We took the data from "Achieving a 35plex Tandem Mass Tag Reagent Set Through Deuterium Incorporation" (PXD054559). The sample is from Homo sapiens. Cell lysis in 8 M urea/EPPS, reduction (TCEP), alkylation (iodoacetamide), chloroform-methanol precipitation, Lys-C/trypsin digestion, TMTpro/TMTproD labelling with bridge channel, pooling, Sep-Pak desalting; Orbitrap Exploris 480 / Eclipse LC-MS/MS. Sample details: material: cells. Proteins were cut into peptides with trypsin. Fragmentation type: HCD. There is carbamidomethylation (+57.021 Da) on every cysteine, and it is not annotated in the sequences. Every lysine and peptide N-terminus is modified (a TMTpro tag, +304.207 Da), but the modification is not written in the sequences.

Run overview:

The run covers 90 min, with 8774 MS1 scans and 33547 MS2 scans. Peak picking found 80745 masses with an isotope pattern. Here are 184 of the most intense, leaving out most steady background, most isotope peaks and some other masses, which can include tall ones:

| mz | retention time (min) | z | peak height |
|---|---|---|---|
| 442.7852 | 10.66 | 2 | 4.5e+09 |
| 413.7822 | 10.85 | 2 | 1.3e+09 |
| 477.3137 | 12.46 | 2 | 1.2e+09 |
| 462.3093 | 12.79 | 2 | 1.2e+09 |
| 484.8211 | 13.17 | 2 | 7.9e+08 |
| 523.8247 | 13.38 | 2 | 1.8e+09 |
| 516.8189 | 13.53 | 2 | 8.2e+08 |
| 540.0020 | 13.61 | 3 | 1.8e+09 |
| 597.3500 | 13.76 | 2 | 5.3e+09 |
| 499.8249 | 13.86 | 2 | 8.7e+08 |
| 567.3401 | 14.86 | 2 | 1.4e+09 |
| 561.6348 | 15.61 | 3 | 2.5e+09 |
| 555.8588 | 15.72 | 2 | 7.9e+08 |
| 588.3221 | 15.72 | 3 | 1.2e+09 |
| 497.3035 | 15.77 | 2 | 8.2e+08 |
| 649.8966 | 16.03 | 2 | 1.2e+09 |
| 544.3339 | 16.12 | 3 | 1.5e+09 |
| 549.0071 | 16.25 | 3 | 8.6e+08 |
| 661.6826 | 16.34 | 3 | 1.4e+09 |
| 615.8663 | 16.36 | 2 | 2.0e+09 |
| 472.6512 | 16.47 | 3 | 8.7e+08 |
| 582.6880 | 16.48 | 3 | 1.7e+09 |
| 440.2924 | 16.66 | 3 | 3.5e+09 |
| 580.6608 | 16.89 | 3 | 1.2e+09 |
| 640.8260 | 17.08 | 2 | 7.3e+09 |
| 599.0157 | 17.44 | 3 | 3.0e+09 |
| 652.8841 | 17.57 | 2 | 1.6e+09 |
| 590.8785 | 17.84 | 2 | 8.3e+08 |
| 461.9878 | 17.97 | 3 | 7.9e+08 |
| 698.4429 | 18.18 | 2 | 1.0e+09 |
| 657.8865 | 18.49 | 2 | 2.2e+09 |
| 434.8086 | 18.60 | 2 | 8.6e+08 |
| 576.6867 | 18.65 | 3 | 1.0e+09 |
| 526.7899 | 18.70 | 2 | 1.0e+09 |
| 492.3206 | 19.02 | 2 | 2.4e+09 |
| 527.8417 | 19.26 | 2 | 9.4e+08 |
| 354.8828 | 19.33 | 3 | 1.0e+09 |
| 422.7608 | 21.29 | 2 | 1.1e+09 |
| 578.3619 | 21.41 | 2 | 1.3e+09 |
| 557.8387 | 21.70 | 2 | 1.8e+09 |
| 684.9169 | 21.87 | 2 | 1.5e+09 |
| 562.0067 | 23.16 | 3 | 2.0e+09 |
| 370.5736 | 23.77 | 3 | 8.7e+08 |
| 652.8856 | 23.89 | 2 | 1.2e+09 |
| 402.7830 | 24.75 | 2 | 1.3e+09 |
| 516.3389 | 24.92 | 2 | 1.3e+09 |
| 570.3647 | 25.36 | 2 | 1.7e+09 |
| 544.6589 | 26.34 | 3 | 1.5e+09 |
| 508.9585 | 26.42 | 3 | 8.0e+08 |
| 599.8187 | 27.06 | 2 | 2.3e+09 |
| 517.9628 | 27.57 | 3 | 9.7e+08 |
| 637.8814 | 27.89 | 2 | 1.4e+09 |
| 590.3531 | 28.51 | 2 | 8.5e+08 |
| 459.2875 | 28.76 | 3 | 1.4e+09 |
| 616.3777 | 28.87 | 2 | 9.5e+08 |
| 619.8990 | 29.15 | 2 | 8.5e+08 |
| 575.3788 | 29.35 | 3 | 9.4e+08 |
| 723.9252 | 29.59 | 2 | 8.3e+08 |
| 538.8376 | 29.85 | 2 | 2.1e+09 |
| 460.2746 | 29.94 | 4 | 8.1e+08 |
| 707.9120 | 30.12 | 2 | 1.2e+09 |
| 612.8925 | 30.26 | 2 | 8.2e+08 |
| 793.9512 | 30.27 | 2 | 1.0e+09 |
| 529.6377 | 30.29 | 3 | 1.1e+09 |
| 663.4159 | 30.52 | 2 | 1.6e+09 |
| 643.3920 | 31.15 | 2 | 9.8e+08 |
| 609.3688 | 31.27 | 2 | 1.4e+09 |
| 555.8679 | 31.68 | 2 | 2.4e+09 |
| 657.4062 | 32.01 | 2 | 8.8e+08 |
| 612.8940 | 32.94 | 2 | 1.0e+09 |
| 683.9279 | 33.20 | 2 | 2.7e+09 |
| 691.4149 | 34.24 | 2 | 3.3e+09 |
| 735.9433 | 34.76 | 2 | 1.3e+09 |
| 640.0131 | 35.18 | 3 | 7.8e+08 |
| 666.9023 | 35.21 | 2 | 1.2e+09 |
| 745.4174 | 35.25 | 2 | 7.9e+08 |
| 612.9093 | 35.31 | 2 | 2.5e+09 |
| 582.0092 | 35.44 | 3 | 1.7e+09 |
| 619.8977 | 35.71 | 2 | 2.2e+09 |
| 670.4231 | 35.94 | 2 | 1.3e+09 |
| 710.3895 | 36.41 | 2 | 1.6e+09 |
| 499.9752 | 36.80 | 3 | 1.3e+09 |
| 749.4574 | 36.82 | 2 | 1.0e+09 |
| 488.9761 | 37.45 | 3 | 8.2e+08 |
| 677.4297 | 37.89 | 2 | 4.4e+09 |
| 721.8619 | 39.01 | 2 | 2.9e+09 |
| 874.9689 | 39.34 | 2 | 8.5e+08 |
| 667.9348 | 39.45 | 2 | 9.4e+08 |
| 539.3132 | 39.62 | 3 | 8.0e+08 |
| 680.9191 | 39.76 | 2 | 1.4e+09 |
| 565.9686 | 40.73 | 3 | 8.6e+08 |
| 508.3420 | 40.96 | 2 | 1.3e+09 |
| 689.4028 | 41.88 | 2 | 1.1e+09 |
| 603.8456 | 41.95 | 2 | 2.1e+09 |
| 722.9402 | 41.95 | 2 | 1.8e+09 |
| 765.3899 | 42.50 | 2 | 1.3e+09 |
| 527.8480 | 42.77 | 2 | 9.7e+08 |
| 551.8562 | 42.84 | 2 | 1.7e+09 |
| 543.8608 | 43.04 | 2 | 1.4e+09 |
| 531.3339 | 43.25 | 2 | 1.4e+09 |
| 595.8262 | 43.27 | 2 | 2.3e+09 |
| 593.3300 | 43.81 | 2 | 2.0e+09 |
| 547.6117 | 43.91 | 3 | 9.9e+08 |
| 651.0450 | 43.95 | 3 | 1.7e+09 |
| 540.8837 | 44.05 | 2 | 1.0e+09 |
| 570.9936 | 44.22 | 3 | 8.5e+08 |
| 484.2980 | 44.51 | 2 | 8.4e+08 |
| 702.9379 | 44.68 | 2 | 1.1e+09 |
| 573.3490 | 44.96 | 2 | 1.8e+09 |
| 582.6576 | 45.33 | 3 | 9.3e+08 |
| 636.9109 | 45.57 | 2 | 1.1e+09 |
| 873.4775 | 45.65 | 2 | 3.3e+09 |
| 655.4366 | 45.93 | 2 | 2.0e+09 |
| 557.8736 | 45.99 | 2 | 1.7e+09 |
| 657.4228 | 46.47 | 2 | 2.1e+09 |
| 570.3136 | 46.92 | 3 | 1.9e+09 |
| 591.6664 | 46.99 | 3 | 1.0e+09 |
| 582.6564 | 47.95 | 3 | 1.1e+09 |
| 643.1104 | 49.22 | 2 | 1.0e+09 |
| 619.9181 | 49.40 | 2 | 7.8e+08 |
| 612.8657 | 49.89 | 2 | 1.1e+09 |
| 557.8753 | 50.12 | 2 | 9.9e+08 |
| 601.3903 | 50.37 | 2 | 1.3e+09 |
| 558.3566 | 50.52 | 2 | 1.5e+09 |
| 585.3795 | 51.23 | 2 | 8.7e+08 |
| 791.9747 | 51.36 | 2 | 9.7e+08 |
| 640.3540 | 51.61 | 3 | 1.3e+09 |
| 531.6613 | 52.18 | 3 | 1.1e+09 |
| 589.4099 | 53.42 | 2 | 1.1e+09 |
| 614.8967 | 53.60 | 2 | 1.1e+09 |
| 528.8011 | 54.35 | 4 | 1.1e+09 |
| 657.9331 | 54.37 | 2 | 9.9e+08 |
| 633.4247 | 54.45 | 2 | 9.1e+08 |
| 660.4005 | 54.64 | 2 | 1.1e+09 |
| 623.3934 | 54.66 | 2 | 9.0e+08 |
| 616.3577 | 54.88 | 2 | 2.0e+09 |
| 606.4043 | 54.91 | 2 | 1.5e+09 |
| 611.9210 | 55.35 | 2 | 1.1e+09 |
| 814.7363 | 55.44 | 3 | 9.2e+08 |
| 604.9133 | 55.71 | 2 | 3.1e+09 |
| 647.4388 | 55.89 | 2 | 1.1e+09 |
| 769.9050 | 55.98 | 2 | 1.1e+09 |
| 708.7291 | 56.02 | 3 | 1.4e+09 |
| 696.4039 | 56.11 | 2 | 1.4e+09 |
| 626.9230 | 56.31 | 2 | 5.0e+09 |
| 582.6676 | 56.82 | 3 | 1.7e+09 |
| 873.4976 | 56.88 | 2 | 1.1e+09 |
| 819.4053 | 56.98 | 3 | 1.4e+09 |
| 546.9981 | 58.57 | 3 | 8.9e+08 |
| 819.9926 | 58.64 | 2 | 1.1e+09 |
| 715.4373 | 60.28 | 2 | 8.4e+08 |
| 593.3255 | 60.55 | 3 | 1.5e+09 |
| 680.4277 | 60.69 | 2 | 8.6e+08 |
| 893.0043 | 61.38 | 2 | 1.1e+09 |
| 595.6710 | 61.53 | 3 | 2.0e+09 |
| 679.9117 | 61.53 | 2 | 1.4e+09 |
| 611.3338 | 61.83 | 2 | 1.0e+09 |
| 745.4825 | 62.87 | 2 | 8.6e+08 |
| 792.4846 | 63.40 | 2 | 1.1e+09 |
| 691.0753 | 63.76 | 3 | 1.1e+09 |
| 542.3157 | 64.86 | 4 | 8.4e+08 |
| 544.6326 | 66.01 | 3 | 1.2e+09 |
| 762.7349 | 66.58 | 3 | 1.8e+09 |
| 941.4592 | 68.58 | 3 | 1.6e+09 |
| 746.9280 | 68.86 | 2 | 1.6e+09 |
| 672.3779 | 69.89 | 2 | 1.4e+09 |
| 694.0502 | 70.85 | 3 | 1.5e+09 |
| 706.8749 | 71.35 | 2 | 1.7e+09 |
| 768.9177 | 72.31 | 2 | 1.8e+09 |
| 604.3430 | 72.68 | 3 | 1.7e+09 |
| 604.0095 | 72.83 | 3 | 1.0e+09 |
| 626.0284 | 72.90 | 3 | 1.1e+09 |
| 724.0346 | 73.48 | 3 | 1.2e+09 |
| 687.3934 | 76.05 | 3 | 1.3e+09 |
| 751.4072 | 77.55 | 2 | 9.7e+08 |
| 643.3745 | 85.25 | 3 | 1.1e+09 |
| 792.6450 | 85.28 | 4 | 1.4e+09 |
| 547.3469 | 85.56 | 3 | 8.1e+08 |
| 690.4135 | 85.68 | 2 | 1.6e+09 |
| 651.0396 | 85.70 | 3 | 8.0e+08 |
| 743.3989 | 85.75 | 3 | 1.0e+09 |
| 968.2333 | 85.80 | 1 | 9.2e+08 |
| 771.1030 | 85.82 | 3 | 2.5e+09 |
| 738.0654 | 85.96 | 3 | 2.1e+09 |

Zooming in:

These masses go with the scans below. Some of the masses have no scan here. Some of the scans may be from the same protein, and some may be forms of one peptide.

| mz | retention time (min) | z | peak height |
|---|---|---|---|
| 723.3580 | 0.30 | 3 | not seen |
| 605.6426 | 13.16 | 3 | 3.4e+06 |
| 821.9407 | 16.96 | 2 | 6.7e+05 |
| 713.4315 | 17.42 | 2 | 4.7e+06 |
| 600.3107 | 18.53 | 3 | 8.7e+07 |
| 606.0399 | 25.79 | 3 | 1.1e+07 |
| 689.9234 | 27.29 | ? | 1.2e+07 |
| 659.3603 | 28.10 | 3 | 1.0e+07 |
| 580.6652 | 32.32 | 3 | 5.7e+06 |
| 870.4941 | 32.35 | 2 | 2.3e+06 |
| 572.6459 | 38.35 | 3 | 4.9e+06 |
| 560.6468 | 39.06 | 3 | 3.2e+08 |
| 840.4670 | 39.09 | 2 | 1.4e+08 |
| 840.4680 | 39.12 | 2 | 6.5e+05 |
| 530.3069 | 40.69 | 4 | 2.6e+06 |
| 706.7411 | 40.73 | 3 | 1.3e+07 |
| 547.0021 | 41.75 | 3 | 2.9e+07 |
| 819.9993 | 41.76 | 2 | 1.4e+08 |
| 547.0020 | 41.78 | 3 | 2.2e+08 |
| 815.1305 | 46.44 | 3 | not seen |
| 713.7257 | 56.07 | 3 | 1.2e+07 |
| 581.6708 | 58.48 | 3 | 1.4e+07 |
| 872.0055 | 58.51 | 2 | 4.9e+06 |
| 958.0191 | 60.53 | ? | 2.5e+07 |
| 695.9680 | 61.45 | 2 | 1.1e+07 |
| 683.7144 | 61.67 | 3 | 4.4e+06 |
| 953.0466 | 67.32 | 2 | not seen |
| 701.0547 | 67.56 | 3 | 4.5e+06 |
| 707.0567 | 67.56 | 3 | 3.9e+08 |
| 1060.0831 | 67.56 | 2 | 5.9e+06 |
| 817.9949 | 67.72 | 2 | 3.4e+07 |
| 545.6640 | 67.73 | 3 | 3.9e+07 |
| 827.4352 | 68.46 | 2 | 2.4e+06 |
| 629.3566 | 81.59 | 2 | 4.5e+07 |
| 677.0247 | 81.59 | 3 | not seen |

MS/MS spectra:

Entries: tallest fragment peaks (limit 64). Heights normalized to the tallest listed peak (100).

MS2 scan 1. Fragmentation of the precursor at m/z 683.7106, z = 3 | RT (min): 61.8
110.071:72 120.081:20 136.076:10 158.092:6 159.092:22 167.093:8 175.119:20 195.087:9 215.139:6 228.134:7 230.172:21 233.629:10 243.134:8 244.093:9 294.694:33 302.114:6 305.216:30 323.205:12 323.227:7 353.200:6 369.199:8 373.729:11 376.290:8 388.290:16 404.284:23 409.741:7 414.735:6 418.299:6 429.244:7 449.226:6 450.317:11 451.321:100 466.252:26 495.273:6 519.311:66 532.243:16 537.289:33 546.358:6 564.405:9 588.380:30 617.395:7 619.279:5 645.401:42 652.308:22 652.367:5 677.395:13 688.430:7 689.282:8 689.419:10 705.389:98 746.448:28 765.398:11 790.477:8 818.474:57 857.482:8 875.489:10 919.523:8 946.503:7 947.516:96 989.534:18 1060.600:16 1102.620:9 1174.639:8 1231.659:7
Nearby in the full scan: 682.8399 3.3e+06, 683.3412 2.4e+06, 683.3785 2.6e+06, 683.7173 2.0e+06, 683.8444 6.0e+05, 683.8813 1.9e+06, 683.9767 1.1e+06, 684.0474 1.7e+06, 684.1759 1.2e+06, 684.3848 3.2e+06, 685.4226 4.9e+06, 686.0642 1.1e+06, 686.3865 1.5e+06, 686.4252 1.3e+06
Fragment assignments: 451.321 y_1 +K, 588.380 y_2 +H, 294.694 y_2++, 645.401 y_3 +G, 323.205 y_3++, 746.448 y_4 +T, 373.729 y_4++, 875.489 y_5 +E, 989.534 y_6 +N, 495.273 y_6++, 1102.620 y_7 +L, 1231.659 y_8 +E, 404.284 b_1 +V, 519.311 b_2 +D, 705.389 b_3 +W, 818.474 b_4 +L, 947.516 b_5 +E, 1060.600 b_6 +L, 1174.639 b_7 +N, 857.482 y_5-H2O, 429.244 y_5-H2O++, 376.290 a_1, 677.395 a_3, 790.477 a_4, 919.523 a_5, 167.093 GH-CO internal, 195.087 GH internal, 215.139 LE-CO internal, 228.134 LN internal, 243.134 LE internal, 244.093 NE internal, 302.114 DW internal, 110.071 H immonium, 159.092 W immonium, 305.216 intact tag
Candidates, best first:
1) VDWLELNETGHK	fairly high, 90%

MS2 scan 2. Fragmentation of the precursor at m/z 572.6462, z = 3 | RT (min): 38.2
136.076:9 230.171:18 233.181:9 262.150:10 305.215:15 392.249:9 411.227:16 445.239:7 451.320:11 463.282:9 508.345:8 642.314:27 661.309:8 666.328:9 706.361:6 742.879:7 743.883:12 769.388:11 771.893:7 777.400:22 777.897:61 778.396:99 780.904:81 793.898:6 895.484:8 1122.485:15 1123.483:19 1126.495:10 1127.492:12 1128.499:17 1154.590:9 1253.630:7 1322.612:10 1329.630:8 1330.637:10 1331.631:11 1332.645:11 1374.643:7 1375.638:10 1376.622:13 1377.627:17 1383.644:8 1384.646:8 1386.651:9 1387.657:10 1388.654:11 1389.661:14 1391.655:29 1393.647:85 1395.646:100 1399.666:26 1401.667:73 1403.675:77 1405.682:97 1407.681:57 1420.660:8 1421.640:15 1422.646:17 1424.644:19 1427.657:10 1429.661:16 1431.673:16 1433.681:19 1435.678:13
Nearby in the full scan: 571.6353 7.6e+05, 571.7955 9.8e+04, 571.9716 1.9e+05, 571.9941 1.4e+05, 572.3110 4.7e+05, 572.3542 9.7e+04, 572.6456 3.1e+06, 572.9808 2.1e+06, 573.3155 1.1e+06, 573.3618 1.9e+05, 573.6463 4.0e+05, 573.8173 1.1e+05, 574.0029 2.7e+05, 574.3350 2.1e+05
Fragment assignments: none
Candidates, best first: unassigned

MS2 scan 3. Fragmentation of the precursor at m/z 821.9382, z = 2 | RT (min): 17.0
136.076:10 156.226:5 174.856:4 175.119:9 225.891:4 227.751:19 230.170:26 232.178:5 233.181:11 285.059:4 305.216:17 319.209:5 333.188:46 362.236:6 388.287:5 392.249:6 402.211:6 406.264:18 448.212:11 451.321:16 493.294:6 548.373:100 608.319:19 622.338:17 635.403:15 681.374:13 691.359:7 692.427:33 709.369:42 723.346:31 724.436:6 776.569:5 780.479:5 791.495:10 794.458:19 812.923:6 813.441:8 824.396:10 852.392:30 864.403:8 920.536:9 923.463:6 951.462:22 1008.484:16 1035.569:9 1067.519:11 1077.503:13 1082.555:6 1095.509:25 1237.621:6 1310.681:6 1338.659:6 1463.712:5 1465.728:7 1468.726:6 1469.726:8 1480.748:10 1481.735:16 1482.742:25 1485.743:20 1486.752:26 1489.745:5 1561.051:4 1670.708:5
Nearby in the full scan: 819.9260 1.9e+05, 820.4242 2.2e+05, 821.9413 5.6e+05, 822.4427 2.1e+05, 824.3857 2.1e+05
Fragment assignments: 451.321 y_1 +K, 548.373 y_2 +P, 635.403 y_3 +S, 692.427 y_4 +G, 791.495 y_5 +V, 920.536 y_6 +E, 1035.569 y_7 +D, 1237.621 y_9 +SD, 406.264 b_1 +T, 493.294 b_2 +S, 608.319 b_3 +D, 723.346 b_4 +D, 852.392 b_5 +E, 951.462 b_6 +V, 1008.484 b_7 +G, 1095.509 b_8 +S, 1077.503 b_8-H2O, 824.396 a_5, 923.463 a_6, 1067.519 a_8, 813.441 prec-NH3++, 305.216 intact tag
Candidates, best first:
1) TSDDEVGSPK	fairly high, 90%

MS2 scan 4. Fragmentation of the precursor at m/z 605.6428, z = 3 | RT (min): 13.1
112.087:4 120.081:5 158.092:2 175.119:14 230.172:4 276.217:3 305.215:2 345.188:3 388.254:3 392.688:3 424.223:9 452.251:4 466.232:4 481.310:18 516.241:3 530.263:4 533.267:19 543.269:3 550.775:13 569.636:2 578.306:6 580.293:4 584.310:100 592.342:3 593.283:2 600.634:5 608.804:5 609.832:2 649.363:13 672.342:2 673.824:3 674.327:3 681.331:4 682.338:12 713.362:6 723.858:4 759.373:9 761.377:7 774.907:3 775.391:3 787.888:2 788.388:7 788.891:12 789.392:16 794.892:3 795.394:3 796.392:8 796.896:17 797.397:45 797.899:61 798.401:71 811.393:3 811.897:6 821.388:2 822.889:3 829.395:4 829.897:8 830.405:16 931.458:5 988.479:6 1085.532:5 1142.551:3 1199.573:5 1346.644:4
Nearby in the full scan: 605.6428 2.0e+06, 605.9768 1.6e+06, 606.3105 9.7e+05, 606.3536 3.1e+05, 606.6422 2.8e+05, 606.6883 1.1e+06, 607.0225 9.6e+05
Fragment assignments: 175.119 y_1 +R, 533.267 y_5, 345.188 y_6++ +R, 424.223 y_8++ +AS, 580.293 y_12++, 608.804 y_13++ +G, 682.338 y_14++ +F, 452.251 b_1 +M[Oxidation], 713.362 b_4 +FGG, 158.092 y_1-NH3, 516.241 y_5-NH3, 672.342 y_6-NH3, 759.373 y_7-NH3, 830.405 y_8-NH3, 931.458 y_9-NH3, 466.232 y_9-NH3++, 988.479 y_10-NH3, 1085.532 y_11-NH3, 543.269 y_11-NH3++, 1142.551 y_12-NH3, 1199.573 y_13-NH3, 1346.644 y_14-NH3, 673.824 y_14-NH3++, 592.342 b_3-CH4SO, 649.363 b_4-CH4SO, 811.897 b_14-H2O++, 584.310 prec-CH4SO+++, 112.087 R-NH3 immonium, 120.081 F immonium, 305.215 intact tag, 674.327 y_14-NH3++ M+1
Candidates, best first:
1) M[Oxidation]FGGPGTASRPSSSR	high, 99%

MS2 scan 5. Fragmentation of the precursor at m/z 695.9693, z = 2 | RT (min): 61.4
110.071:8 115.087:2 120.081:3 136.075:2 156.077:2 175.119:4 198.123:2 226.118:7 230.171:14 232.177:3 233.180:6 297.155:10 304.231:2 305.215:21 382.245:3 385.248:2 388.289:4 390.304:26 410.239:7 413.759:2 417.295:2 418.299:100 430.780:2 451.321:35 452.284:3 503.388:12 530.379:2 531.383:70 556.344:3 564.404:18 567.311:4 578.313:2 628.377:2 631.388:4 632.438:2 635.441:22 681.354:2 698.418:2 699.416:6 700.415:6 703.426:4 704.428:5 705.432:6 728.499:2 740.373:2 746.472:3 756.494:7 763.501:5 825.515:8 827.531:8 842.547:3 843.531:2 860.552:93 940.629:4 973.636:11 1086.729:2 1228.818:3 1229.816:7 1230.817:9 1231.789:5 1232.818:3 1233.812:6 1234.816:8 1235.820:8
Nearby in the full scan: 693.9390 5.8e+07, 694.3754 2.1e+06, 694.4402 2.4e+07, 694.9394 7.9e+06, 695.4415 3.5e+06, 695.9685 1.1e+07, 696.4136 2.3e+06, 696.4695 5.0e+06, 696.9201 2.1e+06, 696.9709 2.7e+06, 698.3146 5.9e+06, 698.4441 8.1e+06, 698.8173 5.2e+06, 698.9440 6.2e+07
Fragment assignments: 451.321 y_1 +K, 564.404 y_2 +L, 635.441 y_3 +A, 763.501 y_4 +Q, 860.552 y_5 +P, 430.780 y_5++, 973.636 y_6 +I, 418.299 b_1 +L, 531.383 b_2 +I, 756.494 b_4 +PQ, 827.531 b_5 +A, 746.472 y_4-NH3, 843.531 y_5-NH3, 390.304 a_1, 503.388 a_2, 728.499 a_4, 198.123 PQ-CO internal, 226.118 PQ internal, 297.155 PQA internal, 410.239 IPQA internal, 305.215 intact tag
Candidates, best first:
1) LIPQALK	high, 99%

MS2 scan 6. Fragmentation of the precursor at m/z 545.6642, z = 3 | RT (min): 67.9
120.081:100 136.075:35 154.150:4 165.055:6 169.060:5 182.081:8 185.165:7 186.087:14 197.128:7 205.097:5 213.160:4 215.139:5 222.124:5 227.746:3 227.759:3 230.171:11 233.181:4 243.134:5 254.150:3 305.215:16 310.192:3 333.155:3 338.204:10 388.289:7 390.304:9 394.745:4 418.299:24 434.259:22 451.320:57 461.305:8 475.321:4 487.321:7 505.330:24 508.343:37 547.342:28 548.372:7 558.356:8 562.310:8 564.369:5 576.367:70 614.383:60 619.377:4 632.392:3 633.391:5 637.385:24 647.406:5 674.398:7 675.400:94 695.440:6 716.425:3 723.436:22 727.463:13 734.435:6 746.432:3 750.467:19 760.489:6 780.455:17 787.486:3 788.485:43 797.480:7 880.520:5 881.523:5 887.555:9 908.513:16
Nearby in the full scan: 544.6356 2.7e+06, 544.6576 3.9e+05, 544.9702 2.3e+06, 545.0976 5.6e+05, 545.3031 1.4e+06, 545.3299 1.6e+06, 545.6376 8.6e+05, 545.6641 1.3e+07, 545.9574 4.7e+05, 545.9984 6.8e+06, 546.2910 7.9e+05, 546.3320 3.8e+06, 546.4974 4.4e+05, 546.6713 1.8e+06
Fragment assignments: 451.320 y_1 +K, 614.383 y_2 +Y, 727.463 y_3 +I, 418.299 b_1 +L, 505.330 b_2 +S, 576.367 b_3 +A, 723.436 b_4 +F, 780.455 b_5 +G, 908.513 b_6 +Q, 487.321 b_2-H2O, 558.356 b_3-H2O, 390.304 a_1, 548.372 a_3, 695.440 a_4, 880.520 a_6, 186.087 GQ internal, 205.097 FG internal, 333.155 FGQ internal, 120.081 F immonium, 136.075 Y immonium, 305.215 intact tag, 881.523 a_6 M+1
Candidates, best first:
1) LSAFGQIYK	high, 99%
Likely co-fragmented peptide: EIQIVLEGK, 3+, precursor 546.34. Ions: 508.343 y_2, 547.342 b_2, 637.385 y_3, 675.400 b_3, 750.467 y_4, 788.485 b_4, 887.555 b_5

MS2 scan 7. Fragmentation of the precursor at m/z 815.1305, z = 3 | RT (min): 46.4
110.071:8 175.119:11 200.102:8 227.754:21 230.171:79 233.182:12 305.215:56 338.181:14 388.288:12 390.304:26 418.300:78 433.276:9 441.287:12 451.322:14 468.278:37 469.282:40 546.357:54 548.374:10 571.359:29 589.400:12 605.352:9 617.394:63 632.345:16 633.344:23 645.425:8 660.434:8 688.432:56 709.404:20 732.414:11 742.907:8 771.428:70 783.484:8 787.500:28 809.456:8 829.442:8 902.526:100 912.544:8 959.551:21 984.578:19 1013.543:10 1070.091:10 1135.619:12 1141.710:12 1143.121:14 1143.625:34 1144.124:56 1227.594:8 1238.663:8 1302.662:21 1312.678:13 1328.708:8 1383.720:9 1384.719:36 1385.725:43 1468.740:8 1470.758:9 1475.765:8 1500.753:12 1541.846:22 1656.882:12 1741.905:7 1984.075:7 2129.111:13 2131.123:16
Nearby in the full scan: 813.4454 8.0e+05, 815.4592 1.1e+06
Fragment assignments: 709.404 y_3 +KEE, 1141.710 y_4 +K, 571.359 y_4++, 1541.846 y_8, 771.428 y_8++, 1656.882 y_9 +D, 633.344 y_12+++ +AAV, 1013.543 y_13++ +Q, 418.300 b_1 +L, 546.357 b_2 +Q, 617.394 b_3 +A, 688.432 b_4 +A, 787.500 b_5 +V, 902.526 b_6 +D, 959.551 b_7 +G, 1302.662 b_10 +PMD, 390.304 a_1, 589.400 a_3, 660.434 a_4, 809.456 prec-NH3+++, 200.102 QA internal, 305.215 intact tag
Candidates, best first:
1) LQAAVDGPMDKKEE	high, 99%

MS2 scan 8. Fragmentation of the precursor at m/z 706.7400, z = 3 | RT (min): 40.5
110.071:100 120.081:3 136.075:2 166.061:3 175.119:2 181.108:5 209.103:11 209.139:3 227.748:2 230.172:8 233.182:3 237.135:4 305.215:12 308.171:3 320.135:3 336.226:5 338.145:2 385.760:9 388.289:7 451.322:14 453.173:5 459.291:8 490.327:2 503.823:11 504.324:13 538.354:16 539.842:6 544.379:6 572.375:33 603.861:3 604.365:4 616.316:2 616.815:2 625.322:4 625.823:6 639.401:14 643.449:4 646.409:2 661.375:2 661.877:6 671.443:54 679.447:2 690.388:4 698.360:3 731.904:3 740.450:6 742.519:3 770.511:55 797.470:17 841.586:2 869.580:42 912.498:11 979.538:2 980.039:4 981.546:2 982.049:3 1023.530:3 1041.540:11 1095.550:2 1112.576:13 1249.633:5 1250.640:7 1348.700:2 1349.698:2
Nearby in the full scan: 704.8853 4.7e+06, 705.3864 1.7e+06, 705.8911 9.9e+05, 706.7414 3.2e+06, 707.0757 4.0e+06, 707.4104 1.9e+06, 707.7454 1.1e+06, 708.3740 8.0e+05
Fragment assignments: 451.322 y_1 +K, 538.354 y_2 +S, 639.401 y_3 +T, 740.450 y_4 +T, 797.470 y_5 +G, 912.498 y_6 +D, 1041.540 y_7 +E, 1112.576 y_8 +A, 1249.633 y_9 +H, 625.322 y_9++, 1348.700 y_10 +V, 459.291 b_2 +PG, 572.375 b_3 +L, 671.443 b_4 +V, 770.511 b_5 +V, 869.580 b_6 +V, 503.823 b_7++ +H, 603.861 b_9++ +AE, 661.375 b_10++ +D, 1023.530 y_7-H2O, 1095.550 y_8-NH3, 616.316 y_9-H2O++, 616.815 y_9-NH3++, 544.379 a_3, 643.449 a_4, 742.519 a_5, 841.586 a_6, 181.108 HA-CO internal, 209.103 HA internal, 209.139 VH-CO internal, 237.135 VH internal, 308.171 VHA internal, 320.135 HAE-H2O internal, 338.145 HAE internal, 453.173 HAED internal, 110.071 H immonium, 305.215 intact tag, 504.324 b_7++ M+1, 604.365 b_9++ M+1, 1349.698 y_10 M+1
Candidates, best first:
1) PGLVVVHAEDGTTSK	high, 99%

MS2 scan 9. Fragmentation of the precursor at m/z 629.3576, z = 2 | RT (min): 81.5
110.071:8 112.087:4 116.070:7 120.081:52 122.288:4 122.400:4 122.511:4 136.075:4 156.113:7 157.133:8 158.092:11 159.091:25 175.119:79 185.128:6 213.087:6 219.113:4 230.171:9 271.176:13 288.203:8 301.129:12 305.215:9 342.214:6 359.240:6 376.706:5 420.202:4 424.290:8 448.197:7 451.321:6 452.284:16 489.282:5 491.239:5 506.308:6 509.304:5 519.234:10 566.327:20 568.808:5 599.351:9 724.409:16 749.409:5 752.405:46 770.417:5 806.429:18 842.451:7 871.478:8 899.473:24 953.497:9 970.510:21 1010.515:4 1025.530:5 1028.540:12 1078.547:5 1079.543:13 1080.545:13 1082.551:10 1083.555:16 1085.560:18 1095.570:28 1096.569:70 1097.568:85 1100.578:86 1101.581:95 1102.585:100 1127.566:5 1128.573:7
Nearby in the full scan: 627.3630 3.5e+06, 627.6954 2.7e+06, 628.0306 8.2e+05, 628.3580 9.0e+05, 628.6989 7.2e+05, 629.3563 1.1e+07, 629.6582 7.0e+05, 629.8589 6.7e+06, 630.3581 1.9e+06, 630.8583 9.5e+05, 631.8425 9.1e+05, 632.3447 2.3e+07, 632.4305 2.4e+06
Fragment assignments: 175.119 y_1 +R, 288.203 y_2 +I, 359.240 y_3 +A, 506.308 y_4 +F, 749.409 y_6 +GW, 806.429 y_7 +G, 452.284 b_1 +F, 509.304 b_2 +G, 566.327 b_3 +G, 752.405 b_4 +W, 899.473 b_5 +F, 970.510 b_6 +A, 158.092 y_1-NH3, 271.176 y_2-NH3, 342.214 y_3-NH3, 489.282 y_4-NH3, 424.290 a_1, 724.409 a_4, 871.478 a_5, 301.129 GGW internal, 448.197 GGWF internal, 112.087 R-NH3 immonium, 120.081 F immonium, 159.091 W immonium, 305.215 intact tag
Candidates, best first:
1) FGGWFAIR	high, 99%

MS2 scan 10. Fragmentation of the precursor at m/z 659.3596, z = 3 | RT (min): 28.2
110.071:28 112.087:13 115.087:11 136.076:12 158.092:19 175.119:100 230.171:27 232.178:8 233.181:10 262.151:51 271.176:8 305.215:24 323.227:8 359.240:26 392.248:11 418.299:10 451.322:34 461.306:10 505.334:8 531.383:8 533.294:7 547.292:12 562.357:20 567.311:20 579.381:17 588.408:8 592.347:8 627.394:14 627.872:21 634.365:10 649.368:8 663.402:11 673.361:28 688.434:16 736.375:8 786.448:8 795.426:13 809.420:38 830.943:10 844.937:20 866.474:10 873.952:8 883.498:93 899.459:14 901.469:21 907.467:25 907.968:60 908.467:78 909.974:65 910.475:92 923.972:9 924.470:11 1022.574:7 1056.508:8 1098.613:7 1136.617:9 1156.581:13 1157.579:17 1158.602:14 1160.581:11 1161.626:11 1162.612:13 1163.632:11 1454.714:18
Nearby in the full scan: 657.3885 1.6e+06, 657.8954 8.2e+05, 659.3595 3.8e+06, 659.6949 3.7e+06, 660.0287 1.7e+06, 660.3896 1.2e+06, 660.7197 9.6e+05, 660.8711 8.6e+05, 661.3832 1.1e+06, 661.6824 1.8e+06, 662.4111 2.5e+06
Fragment assignments: 175.119 y_1 +R, 359.240 y_3 +AL, 673.361 y_7, 786.448 y_8 +L, 883.498 y_9 +P, 736.375 y_14++, 392.248 b_1 +S, 505.334 b_2 +I, 562.357 b_3 +G, 663.402 b_4 +T, 547.292 b_7++ +CNR, 809.420 b_13++, 844.937 b_14++ +A, 901.469 b_15++ +L, 158.092 y_1-NH3, 271.176 y_2-NH3, 866.474 y_9-NH3, 1022.574 y_10-NH3, 1136.617 y_11-NH3, 1454.714 y_14-NH3, 112.087 R-NH3 immonium, 305.215 intact tag
Candidates, best first:
1) SIGTCNRPLGAGEALR	high, 99%

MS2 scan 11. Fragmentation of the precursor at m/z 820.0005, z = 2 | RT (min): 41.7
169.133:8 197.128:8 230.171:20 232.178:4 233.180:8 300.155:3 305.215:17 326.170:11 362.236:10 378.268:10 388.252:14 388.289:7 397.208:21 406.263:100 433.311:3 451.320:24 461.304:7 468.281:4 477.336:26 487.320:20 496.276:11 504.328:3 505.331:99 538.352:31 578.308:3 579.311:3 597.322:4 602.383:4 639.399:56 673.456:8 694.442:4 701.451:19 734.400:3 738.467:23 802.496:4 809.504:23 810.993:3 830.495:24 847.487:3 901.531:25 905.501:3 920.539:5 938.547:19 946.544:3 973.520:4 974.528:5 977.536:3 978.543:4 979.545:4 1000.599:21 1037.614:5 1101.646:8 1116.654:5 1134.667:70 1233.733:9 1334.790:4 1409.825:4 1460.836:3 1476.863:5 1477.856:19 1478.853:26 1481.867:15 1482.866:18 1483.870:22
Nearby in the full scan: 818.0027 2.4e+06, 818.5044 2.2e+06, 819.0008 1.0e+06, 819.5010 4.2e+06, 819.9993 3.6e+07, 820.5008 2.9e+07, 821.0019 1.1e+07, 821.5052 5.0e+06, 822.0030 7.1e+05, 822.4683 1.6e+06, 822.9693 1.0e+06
Fragment assignments: 451.320 y_1 +K, 538.352 y_2 +S, 639.399 y_3 +T, 738.467 y_4 +V, 809.504 y_5 +A, 938.547 y_6 +E, 1037.614 y_7 +V, 1134.667 y_8 +P, 1233.733 y_9 +V, 406.263 b_1 +T, 505.331 b_2 +V, 602.383 b_3 +P, 701.451 b_4 +V, 830.495 b_5 +E, 901.531 b_6 +A, 1000.599 b_7 +V, 1101.646 b_8 +T, 433.311 y_1-H2O, 920.539 y_6-H2O, 1116.654 y_8-H2O, 487.320 b_2-H2O, 378.268 a_1, 477.336 a_2, 673.456 a_4, 802.496 a_5, 810.993 prec-H2O++, 169.133 VP-CO internal, 197.128 VP internal, 300.155 VEA internal, 326.170 PVE internal, 397.208 PVEA internal, 496.276 PVEAV internal, 597.322 PVEAVT internal, 305.215 intact tag
Candidates, best first:
1) TVPVEAVTSK	high, 99%

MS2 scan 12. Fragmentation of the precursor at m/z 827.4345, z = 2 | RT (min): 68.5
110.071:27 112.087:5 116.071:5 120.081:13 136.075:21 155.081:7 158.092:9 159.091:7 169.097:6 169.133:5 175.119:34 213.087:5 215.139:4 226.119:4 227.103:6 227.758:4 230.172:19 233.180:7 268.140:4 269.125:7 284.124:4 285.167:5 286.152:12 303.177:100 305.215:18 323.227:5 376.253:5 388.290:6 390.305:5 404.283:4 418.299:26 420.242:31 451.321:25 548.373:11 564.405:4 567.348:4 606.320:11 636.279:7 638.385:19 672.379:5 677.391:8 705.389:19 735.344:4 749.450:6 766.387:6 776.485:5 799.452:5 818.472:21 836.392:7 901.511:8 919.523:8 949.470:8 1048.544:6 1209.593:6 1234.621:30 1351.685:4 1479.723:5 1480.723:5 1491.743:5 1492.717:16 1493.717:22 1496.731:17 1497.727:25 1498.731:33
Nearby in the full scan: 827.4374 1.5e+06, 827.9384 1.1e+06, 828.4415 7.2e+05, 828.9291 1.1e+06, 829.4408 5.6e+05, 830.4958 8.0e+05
Fragment assignments: 175.119 y_1 +R, 303.177 y_2 +Q, 636.279 y_5 +SMD, 735.344 y_6 +V, 836.392 y_7 +T, 949.470 y_8 +L, 1048.544 y_9 +V, 1234.621 y_10 +W, 420.242 b_1 +D, 606.320 b_2 +W, 705.389 b_3 +V, 818.472 b_4 +L, 919.523 b_5 +T, 1351.685 b_9, 158.092 y_1-NH3, 285.167 y_2-H2O, 286.152 y_2-NH3, 901.511 b_5-H2O, 677.391 a_3, 215.139 LT internal, 112.087 R-NH3 immonium, 159.091 W immonium, 305.215 intact tag
Candidates, best first:
1) DWVLTVSMDQR	high, 99%

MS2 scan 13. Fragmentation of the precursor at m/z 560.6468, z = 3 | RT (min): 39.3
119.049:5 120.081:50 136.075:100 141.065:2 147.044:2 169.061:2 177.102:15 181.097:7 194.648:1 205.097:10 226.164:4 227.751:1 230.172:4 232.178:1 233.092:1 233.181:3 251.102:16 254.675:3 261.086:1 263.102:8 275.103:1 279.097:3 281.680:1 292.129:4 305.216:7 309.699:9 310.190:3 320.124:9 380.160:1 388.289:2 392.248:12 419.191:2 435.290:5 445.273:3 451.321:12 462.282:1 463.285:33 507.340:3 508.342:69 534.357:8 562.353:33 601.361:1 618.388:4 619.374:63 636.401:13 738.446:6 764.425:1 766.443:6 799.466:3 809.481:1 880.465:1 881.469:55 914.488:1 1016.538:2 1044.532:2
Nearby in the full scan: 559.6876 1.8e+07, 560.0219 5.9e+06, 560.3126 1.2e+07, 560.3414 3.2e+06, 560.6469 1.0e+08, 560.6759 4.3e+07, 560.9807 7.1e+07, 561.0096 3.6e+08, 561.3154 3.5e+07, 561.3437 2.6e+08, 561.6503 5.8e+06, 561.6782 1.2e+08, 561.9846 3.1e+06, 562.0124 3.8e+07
Fragment assignments: 451.321 y_1 +K, 226.164 y_1++, 508.342 y_2 +G, 254.675 y_2++, 636.401 y_3 +Q, 799.466 y_4 +Y, 914.488 y_5 +D, 392.248 b_1 +S, 463.285 b_2 +A, 562.353 b_3 +V, 619.374 b_4 +G, 766.443 b_5 +F, 881.469 b_6 +D, 1044.532 b_7 +Y, 618.388 y_3-H2O, 310.190 y_3-NH3++, 445.273 b_2-H2O, 601.361 b_4-H2O, 435.290 a_2, 534.357 a_3, 738.446 a_5, 1016.538 a_7, 177.102 GF-CO internal, 205.097 GF internal, 251.102 DY-CO internal, 263.102 FD internal, 279.097 DY internal, 292.129 YQ internal, 320.124 GFD internal, 419.191 VGFD internal, 120.081 F immonium, 136.075 Y immonium, 305.216 intact tag
Candidates, best first:
1) SAVGFDYQGK	high, 99%

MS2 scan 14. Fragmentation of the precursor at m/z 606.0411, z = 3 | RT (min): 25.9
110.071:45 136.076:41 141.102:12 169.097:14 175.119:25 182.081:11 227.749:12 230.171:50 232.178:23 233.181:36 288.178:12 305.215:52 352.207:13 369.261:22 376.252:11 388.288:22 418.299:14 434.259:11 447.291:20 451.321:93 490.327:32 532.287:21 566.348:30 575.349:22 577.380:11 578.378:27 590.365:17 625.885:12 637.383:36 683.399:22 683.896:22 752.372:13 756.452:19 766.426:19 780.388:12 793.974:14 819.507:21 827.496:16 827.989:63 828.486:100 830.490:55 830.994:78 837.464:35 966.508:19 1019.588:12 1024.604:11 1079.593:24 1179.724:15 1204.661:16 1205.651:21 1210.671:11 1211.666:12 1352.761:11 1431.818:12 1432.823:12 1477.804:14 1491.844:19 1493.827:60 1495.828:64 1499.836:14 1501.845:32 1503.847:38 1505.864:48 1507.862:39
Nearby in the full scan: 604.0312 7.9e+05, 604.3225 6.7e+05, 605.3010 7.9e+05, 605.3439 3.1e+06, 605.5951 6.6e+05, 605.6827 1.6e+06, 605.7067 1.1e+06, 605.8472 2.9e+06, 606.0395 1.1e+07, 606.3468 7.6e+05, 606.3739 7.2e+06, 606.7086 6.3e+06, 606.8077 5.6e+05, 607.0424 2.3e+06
Fragment assignments: 451.321 y_1 +K, 566.348 y_2 +D, 637.383 y_3 +A, 766.426 y_4 +E, 837.464 y_5 +A, 966.508 y_6 +E, 1079.593 y_7 +L, 369.261 b_1++ +K, 490.327 b_3++ +LE, 1179.724 b_5 +AE, 590.365 b_5++, 625.885 b_6++ +A, 683.399 b_7++ +D, 305.215 intact tag, 683.896 b_7++ M+1
Candidates, best first:
1) KLEAEADK	high, 99%

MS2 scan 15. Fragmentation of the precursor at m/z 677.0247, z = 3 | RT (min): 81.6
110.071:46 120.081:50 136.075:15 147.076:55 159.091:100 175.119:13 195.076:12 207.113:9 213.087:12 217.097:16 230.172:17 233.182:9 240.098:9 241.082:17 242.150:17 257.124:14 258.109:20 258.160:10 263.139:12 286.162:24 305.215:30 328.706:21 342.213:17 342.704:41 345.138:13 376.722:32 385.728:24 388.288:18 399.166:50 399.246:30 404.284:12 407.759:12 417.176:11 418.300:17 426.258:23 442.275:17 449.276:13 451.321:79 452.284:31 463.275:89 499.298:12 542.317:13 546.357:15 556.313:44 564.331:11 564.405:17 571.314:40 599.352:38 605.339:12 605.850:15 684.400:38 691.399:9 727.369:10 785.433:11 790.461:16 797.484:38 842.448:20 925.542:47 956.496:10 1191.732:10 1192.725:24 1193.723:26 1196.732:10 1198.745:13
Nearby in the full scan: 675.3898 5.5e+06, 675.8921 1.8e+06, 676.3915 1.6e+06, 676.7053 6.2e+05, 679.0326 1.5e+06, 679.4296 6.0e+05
Fragment assignments: 147.076 y_1 +Q, 442.275 b_1 +H, 571.314 b_2 +E, 286.162 b_2++, 684.400 b_3 +I, 342.704 b_3++, 797.484 b_4 +L, 399.246 b_4++, 925.542 b_5 +Q, 463.275 b_5++, 556.313 b_6++ +W, 605.850 b_7++ +V, 257.124 y_2-H2O, 258.109 y_2-NH3, 345.138 y_3-NH3, 242.150 LQ internal, 110.071 H immonium, 159.091 W immonium, 305.215 intact tag
Candidates, best first:
1) HEILQWVLQTDSQQ	high, 99%

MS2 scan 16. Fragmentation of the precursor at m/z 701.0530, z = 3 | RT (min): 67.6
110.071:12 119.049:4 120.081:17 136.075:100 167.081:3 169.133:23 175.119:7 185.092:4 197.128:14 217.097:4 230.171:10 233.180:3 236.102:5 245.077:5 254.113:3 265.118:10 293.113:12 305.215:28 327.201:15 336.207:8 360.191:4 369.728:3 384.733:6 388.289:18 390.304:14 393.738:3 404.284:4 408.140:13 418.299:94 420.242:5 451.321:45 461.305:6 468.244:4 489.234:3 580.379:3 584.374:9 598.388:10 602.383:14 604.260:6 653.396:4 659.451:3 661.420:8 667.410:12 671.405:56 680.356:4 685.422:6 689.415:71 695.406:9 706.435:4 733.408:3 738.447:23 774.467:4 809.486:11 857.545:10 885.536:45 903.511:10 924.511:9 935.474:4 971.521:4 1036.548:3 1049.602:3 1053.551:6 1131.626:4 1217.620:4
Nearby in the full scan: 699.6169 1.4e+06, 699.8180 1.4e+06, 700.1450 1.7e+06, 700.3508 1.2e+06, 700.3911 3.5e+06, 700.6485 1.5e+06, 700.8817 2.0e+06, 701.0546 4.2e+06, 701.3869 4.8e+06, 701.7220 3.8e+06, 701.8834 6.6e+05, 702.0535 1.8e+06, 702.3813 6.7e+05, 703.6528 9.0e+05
Fragment assignments: 451.321 y_1 +K, 598.388 y_2 +F, 667.410 y_3 +S[Dehydrated], 738.447 y_4 +A, 369.728 y_4++, 809.486 y_5 +A, 924.511 y_6 +D, 1053.551 y_7 +E, 418.299 b_1 +L, 602.383 b_3 +PS, 689.415 b_4 +S, 885.536 b_6 +PV, 580.379 y_2-H2O, 584.374 b_3-H2O, 671.405 b_4-H2O, 390.304 a_1, 661.420 a_4, 857.545 a_6, 167.081 PS-H2O internal, 169.133 PV-CO internal, 185.092 PS internal, 197.128 PV internal, 217.097 S[Dehydrated]F internal, 245.077 ED internal, 265.118 YE-CO internal, 293.113 YE internal, 360.191 PVY internal, 408.140 YED internal, 468.244 PSSPV internal, 489.234 PVYE internal, 604.260 PVYED internal, 120.081 F immonium, 136.075 Y immonium, 305.215 intact tag
Candidates, best first:
1) LPSSPVYEDAAS[Dehydrated]FK	fairly high, 90%

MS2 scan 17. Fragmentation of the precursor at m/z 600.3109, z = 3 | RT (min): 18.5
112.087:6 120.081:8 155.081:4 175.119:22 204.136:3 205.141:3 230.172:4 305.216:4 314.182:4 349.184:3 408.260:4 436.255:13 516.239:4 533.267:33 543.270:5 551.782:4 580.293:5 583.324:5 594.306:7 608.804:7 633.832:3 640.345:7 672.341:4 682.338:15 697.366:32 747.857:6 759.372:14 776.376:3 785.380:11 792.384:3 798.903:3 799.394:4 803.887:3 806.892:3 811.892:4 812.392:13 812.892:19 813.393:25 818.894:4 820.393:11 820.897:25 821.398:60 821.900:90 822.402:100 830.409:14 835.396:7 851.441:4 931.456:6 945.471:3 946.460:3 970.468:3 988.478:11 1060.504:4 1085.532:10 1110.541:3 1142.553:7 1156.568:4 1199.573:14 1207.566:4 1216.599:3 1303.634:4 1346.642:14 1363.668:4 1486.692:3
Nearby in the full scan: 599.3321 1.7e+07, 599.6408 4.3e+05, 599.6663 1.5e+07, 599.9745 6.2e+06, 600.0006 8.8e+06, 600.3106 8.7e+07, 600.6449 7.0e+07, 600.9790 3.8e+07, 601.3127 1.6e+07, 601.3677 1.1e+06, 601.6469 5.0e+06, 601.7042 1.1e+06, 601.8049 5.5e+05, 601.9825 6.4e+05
Compared with scan 4, this peptide measures about 16.00 Da lighter. Recurring here: scan 4's y_1, y_5, y_12++, y_13++ and y_14++. Shifted by that mass: scan 4's b_1 to 436.255, b_4 to 697.366.
Fragment assignments: 175.119 y_1 +R, 349.184 y_3 +SS, 533.267 y_5 +PS, 551.782 y_11++, 580.293 y_12++ +G, 1216.599 y_13 +G, 608.804 y_13++, 1363.668 y_14 +F, 682.338 y_14++, 436.255 b_1 +M, 583.324 b_2 +F, 640.345 b_3 +G, 697.366 b_4 +G, 851.441 b_6 +PG, 633.832 b_10++, 516.239 y_5-NH3, 672.341 y_6-NH3, 759.372 y_7-NH3, 830.409 y_8-NH3, 931.456 y_9-NH3, 988.478 y_10-NH3, 1085.532 y_11-NH3, 543.270 y_11-NH3++, 1142.553 y_12-NH3, 1199.573 y_13-NH3, 1346.642 y_14-NH3, 408.260 a_1, 594.306 prec-H2O+++, 155.081 GP internal, 112.087 R-NH3 immonium, 120.081 F immonium, 305.216 intact tag
Candidates, best first:
1) MFGGPGTASRPSSSR	high, 99%

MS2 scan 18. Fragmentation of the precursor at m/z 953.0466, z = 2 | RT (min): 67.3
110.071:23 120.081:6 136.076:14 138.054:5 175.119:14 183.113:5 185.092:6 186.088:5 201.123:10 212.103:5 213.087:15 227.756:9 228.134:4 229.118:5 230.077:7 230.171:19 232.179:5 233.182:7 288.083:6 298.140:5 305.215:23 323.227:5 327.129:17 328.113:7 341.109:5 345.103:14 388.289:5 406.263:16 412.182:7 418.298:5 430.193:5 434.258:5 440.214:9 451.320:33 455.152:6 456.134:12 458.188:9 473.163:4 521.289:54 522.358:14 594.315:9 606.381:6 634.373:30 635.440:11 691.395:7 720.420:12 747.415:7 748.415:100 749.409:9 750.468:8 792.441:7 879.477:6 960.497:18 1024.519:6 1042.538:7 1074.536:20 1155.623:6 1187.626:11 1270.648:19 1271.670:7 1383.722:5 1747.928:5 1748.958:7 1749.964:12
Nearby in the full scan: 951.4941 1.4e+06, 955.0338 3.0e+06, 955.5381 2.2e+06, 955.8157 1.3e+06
Fragment assignments: 451.320 y_1 +K, 522.358 y_2 +A, 635.440 y_3 +I, 750.468 y_4 +D, 406.263 b_1 +T, 521.289 b_2 +D, 634.373 b_3 +L, 691.395 b_4 +G, 792.441 b_5 +T, 879.477 b_6 +S, 1042.538 b_7 +Y, 1155.623 b_8 +L, 1270.648 b_9 +D, 1383.722 b_10 +I, 1024.519 b_7-H2O, 606.381 a_3, 136.076 Y immonium, 305.215 intact tag
Candidates, best first:
1) TDLGTSYLDIAK	high, 99%

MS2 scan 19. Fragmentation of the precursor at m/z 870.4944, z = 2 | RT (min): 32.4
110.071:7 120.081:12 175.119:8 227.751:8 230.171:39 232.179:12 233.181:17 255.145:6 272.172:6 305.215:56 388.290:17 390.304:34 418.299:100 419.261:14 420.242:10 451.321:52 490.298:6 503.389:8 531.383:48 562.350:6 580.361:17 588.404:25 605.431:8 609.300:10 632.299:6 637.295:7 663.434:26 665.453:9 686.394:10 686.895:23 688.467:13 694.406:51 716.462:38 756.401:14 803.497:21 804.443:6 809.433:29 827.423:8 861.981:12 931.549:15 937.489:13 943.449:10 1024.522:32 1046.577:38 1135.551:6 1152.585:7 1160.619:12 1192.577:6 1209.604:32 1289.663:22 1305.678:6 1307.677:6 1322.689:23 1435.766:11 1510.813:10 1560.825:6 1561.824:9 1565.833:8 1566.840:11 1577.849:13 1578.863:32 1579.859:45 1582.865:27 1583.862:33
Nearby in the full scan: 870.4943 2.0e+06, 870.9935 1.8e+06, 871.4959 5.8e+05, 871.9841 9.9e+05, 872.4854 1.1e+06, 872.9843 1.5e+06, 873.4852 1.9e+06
Fragment assignments: 451.321 y_1 +K, 580.361 y_2 +E, 694.406 y_3 +N, 809.433 y_4 +D, 937.489 y_5 +Q, 1024.522 y_6 +S, 1152.585 y_7 +Q, 1209.604 y_8 +G, 1322.689 y_9 +L, 418.299 b_1 +L, 531.383 b_2 +L, 588.404 b_3 +G, 716.462 b_4 +Q, 803.497 b_5 +S, 931.549 b_6 +Q, 1046.577 b_7 +D, 1160.619 b_8 +N, 1289.663 b_9 +E, 562.350 y_2-H2O, 1135.551 y_7-NH3, 1192.577 y_8-NH3, 390.304 a_1, 503.389 a_2, 688.467 a_4, 861.981 prec-NH3++, 305.215 intact tag
Candidates, best first:
1) LLGQSQDNEK	high, 99%

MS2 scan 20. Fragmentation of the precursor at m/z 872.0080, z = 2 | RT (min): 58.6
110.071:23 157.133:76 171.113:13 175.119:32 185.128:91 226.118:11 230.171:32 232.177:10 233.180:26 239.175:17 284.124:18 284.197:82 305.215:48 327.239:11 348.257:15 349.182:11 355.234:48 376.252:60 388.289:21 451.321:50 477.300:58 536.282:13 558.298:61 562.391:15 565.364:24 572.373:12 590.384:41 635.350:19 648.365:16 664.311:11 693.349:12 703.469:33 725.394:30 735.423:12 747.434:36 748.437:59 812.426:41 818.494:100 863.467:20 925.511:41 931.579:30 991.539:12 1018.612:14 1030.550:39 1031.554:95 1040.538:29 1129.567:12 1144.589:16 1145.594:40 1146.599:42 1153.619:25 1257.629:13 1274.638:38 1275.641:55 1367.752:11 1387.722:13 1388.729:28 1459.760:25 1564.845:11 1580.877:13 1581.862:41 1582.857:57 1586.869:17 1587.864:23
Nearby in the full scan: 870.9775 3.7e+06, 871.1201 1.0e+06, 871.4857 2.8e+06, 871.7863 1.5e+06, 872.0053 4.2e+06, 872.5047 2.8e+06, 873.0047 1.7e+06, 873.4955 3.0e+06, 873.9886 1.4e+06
Fragment assignments: 451.321 y_1 +K, 565.364 y_2 +N, 725.394 y_3 +C, 812.426 y_4 +S, 925.511 y_5 +L, 1040.538 y_6 +D, 1153.619 y_7 +L, 1367.752 y_9 +TI, 376.252 b_1 +A, 477.300 b_2 +T, 590.384 b_3 +I, 703.469 b_4 +L, 818.494 b_5 +D, 931.579 b_6 +L, 1018.612 b_7 +S, 572.373 b_3-H2O, 348.257 a_1, 562.391 a_3, 305.215 intact tag
Candidates, best first:
1) ATILDLSCNK	fairly high, 90%

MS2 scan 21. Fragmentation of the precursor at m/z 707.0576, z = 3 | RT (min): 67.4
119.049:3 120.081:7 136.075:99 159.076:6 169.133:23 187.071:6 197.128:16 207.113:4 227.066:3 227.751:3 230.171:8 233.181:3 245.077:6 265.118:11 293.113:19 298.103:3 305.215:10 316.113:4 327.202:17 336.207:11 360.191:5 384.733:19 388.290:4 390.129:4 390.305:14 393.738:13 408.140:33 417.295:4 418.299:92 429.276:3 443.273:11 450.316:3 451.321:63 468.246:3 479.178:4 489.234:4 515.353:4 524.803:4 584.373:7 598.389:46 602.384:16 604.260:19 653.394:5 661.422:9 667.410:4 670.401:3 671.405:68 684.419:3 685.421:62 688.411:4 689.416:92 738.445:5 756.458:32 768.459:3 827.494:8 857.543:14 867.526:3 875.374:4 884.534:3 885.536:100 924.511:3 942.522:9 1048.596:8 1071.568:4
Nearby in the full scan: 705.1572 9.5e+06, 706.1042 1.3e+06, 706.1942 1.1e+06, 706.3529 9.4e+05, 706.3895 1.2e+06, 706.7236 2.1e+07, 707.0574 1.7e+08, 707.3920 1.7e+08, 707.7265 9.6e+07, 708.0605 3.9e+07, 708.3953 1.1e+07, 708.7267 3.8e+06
Against scan 16, the neutral mass is about 18.01 Da heavier. Shared peaks include scan 16's b_1, b_3, b_4, b_6, y_1 and y_2. Shifted by that mass: that scan's y_3 to 685.421, y_4 to 756.458, y_5 to 827.494, y_6 to 942.522, y_7 to 1071.568.
Fragment assignments: 451.321 y_1 +K, 598.389 y_2 +F, 685.421 y_3 +S, 756.458 y_4 +A, 827.494 y_5 +A, 942.522 y_6 +D, 1071.568 y_7 +E, 418.299 b_1 +L, 515.353 b_2 +P, 602.384 b_3 +S, 689.416 b_4 +S, 885.536 b_6 +PV, 1048.596 b_7 +Y, 667.410 y_3-H2O, 738.445 y_4-H2O, 924.511 y_6-H2O, 584.373 b_3-H2O, 671.405 b_4-H2O, 768.459 b_5-H2O, 867.526 b_6-H2O, 390.305 a_1, 661.422 a_4, 857.543 a_6, 159.076 AS internal, 169.133 PV-CO internal, 187.071 DA internal, 197.128 PV internal, 227.066 ED-H2O internal, 245.077 ED internal, 265.118 YE-CO internal, 293.113 YE internal, 298.103 EDA-H2O internal, 316.113 EDA internal, 360.191 PVY internal, 390.129 YED-H2O internal, 408.140 YED internal, 468.246 PSSPV internal, 479.178 YEDA internal, 489.234 PVYE internal, 604.260 PVYED internal, 120.081 F immonium, 136.075 Y immonium, 305.215 intact tag
Candidates, best first:
1) LPSSPVYEDAASFK	high, 99%

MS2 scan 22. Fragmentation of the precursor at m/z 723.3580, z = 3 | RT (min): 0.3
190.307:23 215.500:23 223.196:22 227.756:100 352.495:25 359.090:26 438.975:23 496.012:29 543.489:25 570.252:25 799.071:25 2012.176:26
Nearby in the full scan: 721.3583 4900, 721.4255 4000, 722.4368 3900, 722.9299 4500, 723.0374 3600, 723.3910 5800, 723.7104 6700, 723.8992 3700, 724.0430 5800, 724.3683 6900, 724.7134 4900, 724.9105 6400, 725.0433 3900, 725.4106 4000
Fragment assignments: none
Candidates, best first: no peptide assigned

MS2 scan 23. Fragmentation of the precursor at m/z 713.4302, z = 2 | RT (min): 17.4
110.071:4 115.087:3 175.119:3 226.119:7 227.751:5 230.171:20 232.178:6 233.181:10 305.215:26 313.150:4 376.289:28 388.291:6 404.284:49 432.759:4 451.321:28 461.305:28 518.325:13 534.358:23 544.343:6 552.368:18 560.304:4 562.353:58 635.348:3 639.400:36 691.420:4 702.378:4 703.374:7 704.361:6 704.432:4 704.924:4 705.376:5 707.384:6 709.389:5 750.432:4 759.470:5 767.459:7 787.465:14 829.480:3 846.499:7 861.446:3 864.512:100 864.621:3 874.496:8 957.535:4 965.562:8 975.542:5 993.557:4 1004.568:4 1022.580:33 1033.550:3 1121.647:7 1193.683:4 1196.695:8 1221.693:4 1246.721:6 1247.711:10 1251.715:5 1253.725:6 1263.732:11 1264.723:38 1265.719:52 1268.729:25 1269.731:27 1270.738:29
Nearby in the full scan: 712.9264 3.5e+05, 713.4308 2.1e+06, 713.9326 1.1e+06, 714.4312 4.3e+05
Fragment assignments: 451.321 y_1 +K, 552.368 y_2 +T, 639.400 y_3 +S, 767.459 y_4 +Q, 864.512 y_5 +P, 432.759 y_5++, 965.562 y_6 +T, 1022.580 y_7 +G, 404.284 b_1 +V, 461.305 b_2 +G, 562.353 b_3 +T, 787.465 b_5 +PQ, 874.496 b_6 +S, 975.542 b_7 +T, 750.432 y_4-NH3, 846.499 y_5-H2O, 1004.568 y_7-H2O, 544.343 b_3-H2O, 957.535 b_7-H2O, 376.289 a_1, 534.358 a_3, 759.470 a_5, 704.432 prec-H2O++, 704.924 prec-NH3++, 226.119 PQ internal, 313.150 PQS internal, 305.215 intact tag
Candidates, best first:
1) VGTPQSTK	high, 99%

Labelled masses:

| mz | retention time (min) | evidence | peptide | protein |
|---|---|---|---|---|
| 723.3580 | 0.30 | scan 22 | not assigned | - |
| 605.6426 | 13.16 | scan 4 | M[Oxidation]FGGPGTASRPSSSR | VIM |
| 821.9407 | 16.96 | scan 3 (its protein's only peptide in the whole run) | TSDDEVGSPK | AFTPH (rests on one peptide) |
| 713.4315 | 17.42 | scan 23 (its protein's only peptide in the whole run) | VGTPQSTK | TERF1 (rests on one peptide) |
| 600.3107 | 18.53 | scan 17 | MFGGPGTASRPSSSR | VIM |
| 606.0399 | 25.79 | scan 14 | KLEAEADK | OMA1 |
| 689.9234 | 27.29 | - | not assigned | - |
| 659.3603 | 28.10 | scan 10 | SIGTCNRPLGAGEALR | STRBP |
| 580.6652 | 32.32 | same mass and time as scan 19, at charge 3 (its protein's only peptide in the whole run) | LLGQSQDNEK | NFRKB (rests on one peptide) |
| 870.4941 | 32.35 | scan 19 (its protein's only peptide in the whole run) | LLGQSQDNEK | NFRKB (rests on one peptide) |
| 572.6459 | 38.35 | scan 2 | not assigned | - |
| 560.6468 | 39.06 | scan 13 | SAVGFDYQGK | CTTN |
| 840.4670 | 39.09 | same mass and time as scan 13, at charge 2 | SAVGFDYQGK | CTTN |
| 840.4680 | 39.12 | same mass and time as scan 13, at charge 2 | SAVGFDYQGK | CTTN |
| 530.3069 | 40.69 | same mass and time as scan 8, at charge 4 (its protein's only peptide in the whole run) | PGLVVVHAEDGTTSK | ATP5F1D (rests on one peptide) |
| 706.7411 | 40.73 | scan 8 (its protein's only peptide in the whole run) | PGLVVVHAEDGTTSK | ATP5F1D (rests on one peptide) |
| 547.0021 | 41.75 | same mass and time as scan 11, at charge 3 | TVPVEAVTSK | CTTN |
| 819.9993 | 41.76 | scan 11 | TVPVEAVTSK | CTTN |
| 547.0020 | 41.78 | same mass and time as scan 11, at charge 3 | TVPVEAVTSK | CTTN |
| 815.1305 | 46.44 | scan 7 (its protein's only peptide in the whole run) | LQAAVDGPMDKKEE | BCAP31 (rests on one peptide) |
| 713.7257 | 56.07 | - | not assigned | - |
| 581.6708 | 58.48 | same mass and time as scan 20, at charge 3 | ATILDLSCNK | LRRC59 |
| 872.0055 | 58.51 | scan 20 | ATILDLSCNK | LRRC59 |
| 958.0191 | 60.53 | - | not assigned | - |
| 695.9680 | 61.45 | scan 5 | LIPQALK | OMA1 |
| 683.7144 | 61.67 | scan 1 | VDWLELNETGHK | IFT172 |
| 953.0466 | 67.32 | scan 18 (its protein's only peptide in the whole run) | TDLGTSYLDIAK | INTS6L (rests on one peptide) |
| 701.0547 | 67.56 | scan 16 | LPSSPVYEDAAS[Dehydrated]FK | CTTN |
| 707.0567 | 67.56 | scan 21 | LPSSPVYEDAASFK | CTTN |
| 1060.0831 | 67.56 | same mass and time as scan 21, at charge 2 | LPSSPVYEDAASFK | CTTN |
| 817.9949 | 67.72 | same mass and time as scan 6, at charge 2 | LSAFGQIYK | STRBP |
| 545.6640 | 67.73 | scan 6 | LSAFGQIYK | STRBP |
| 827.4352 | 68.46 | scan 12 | DWVLTVSMDQR | IFT172 |
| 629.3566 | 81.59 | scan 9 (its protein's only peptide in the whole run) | FGGWFAIR | MMACHC (rests on one peptide) |
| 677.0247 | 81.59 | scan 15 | HEILQWVLQTDSQQ | LRRC59 |

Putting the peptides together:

- Scans 1 and 12: 2 peptides of Intraflagellar transport protein 172 homolog (IFT172, Q9UG01). These scans cover residues 488-499 and 1647-1657 of its 1749 residues.
- Scans 5 and 14: 2 peptides of Metalloendopeptidase OMA1, mitochondrial (OMA1, Q96E52). These scans cover residues 390-397 and 452-458 of its 524 residues.
- Scans 6 and 10: 2 peptides of Spermatid perinuclear RNA-binding protein (STRBP, Q96SI9). These scans cover residues 250-265 and 316-324 of its 672 residues.
- Scans 11, 13, 16 and 21: 3 peptides of Src substrate cortactin (CTTN, Q14247). These scans cover residues 172-181, 337-346 and 415-428 of its 550 residues.
- Scans 15 and 20: 2 peptides of Leucine-rich repeat-containing protein 59 (LRRC59, Q96AG4). These scans cover residues 41-50 and 294-307 of its 307 residues.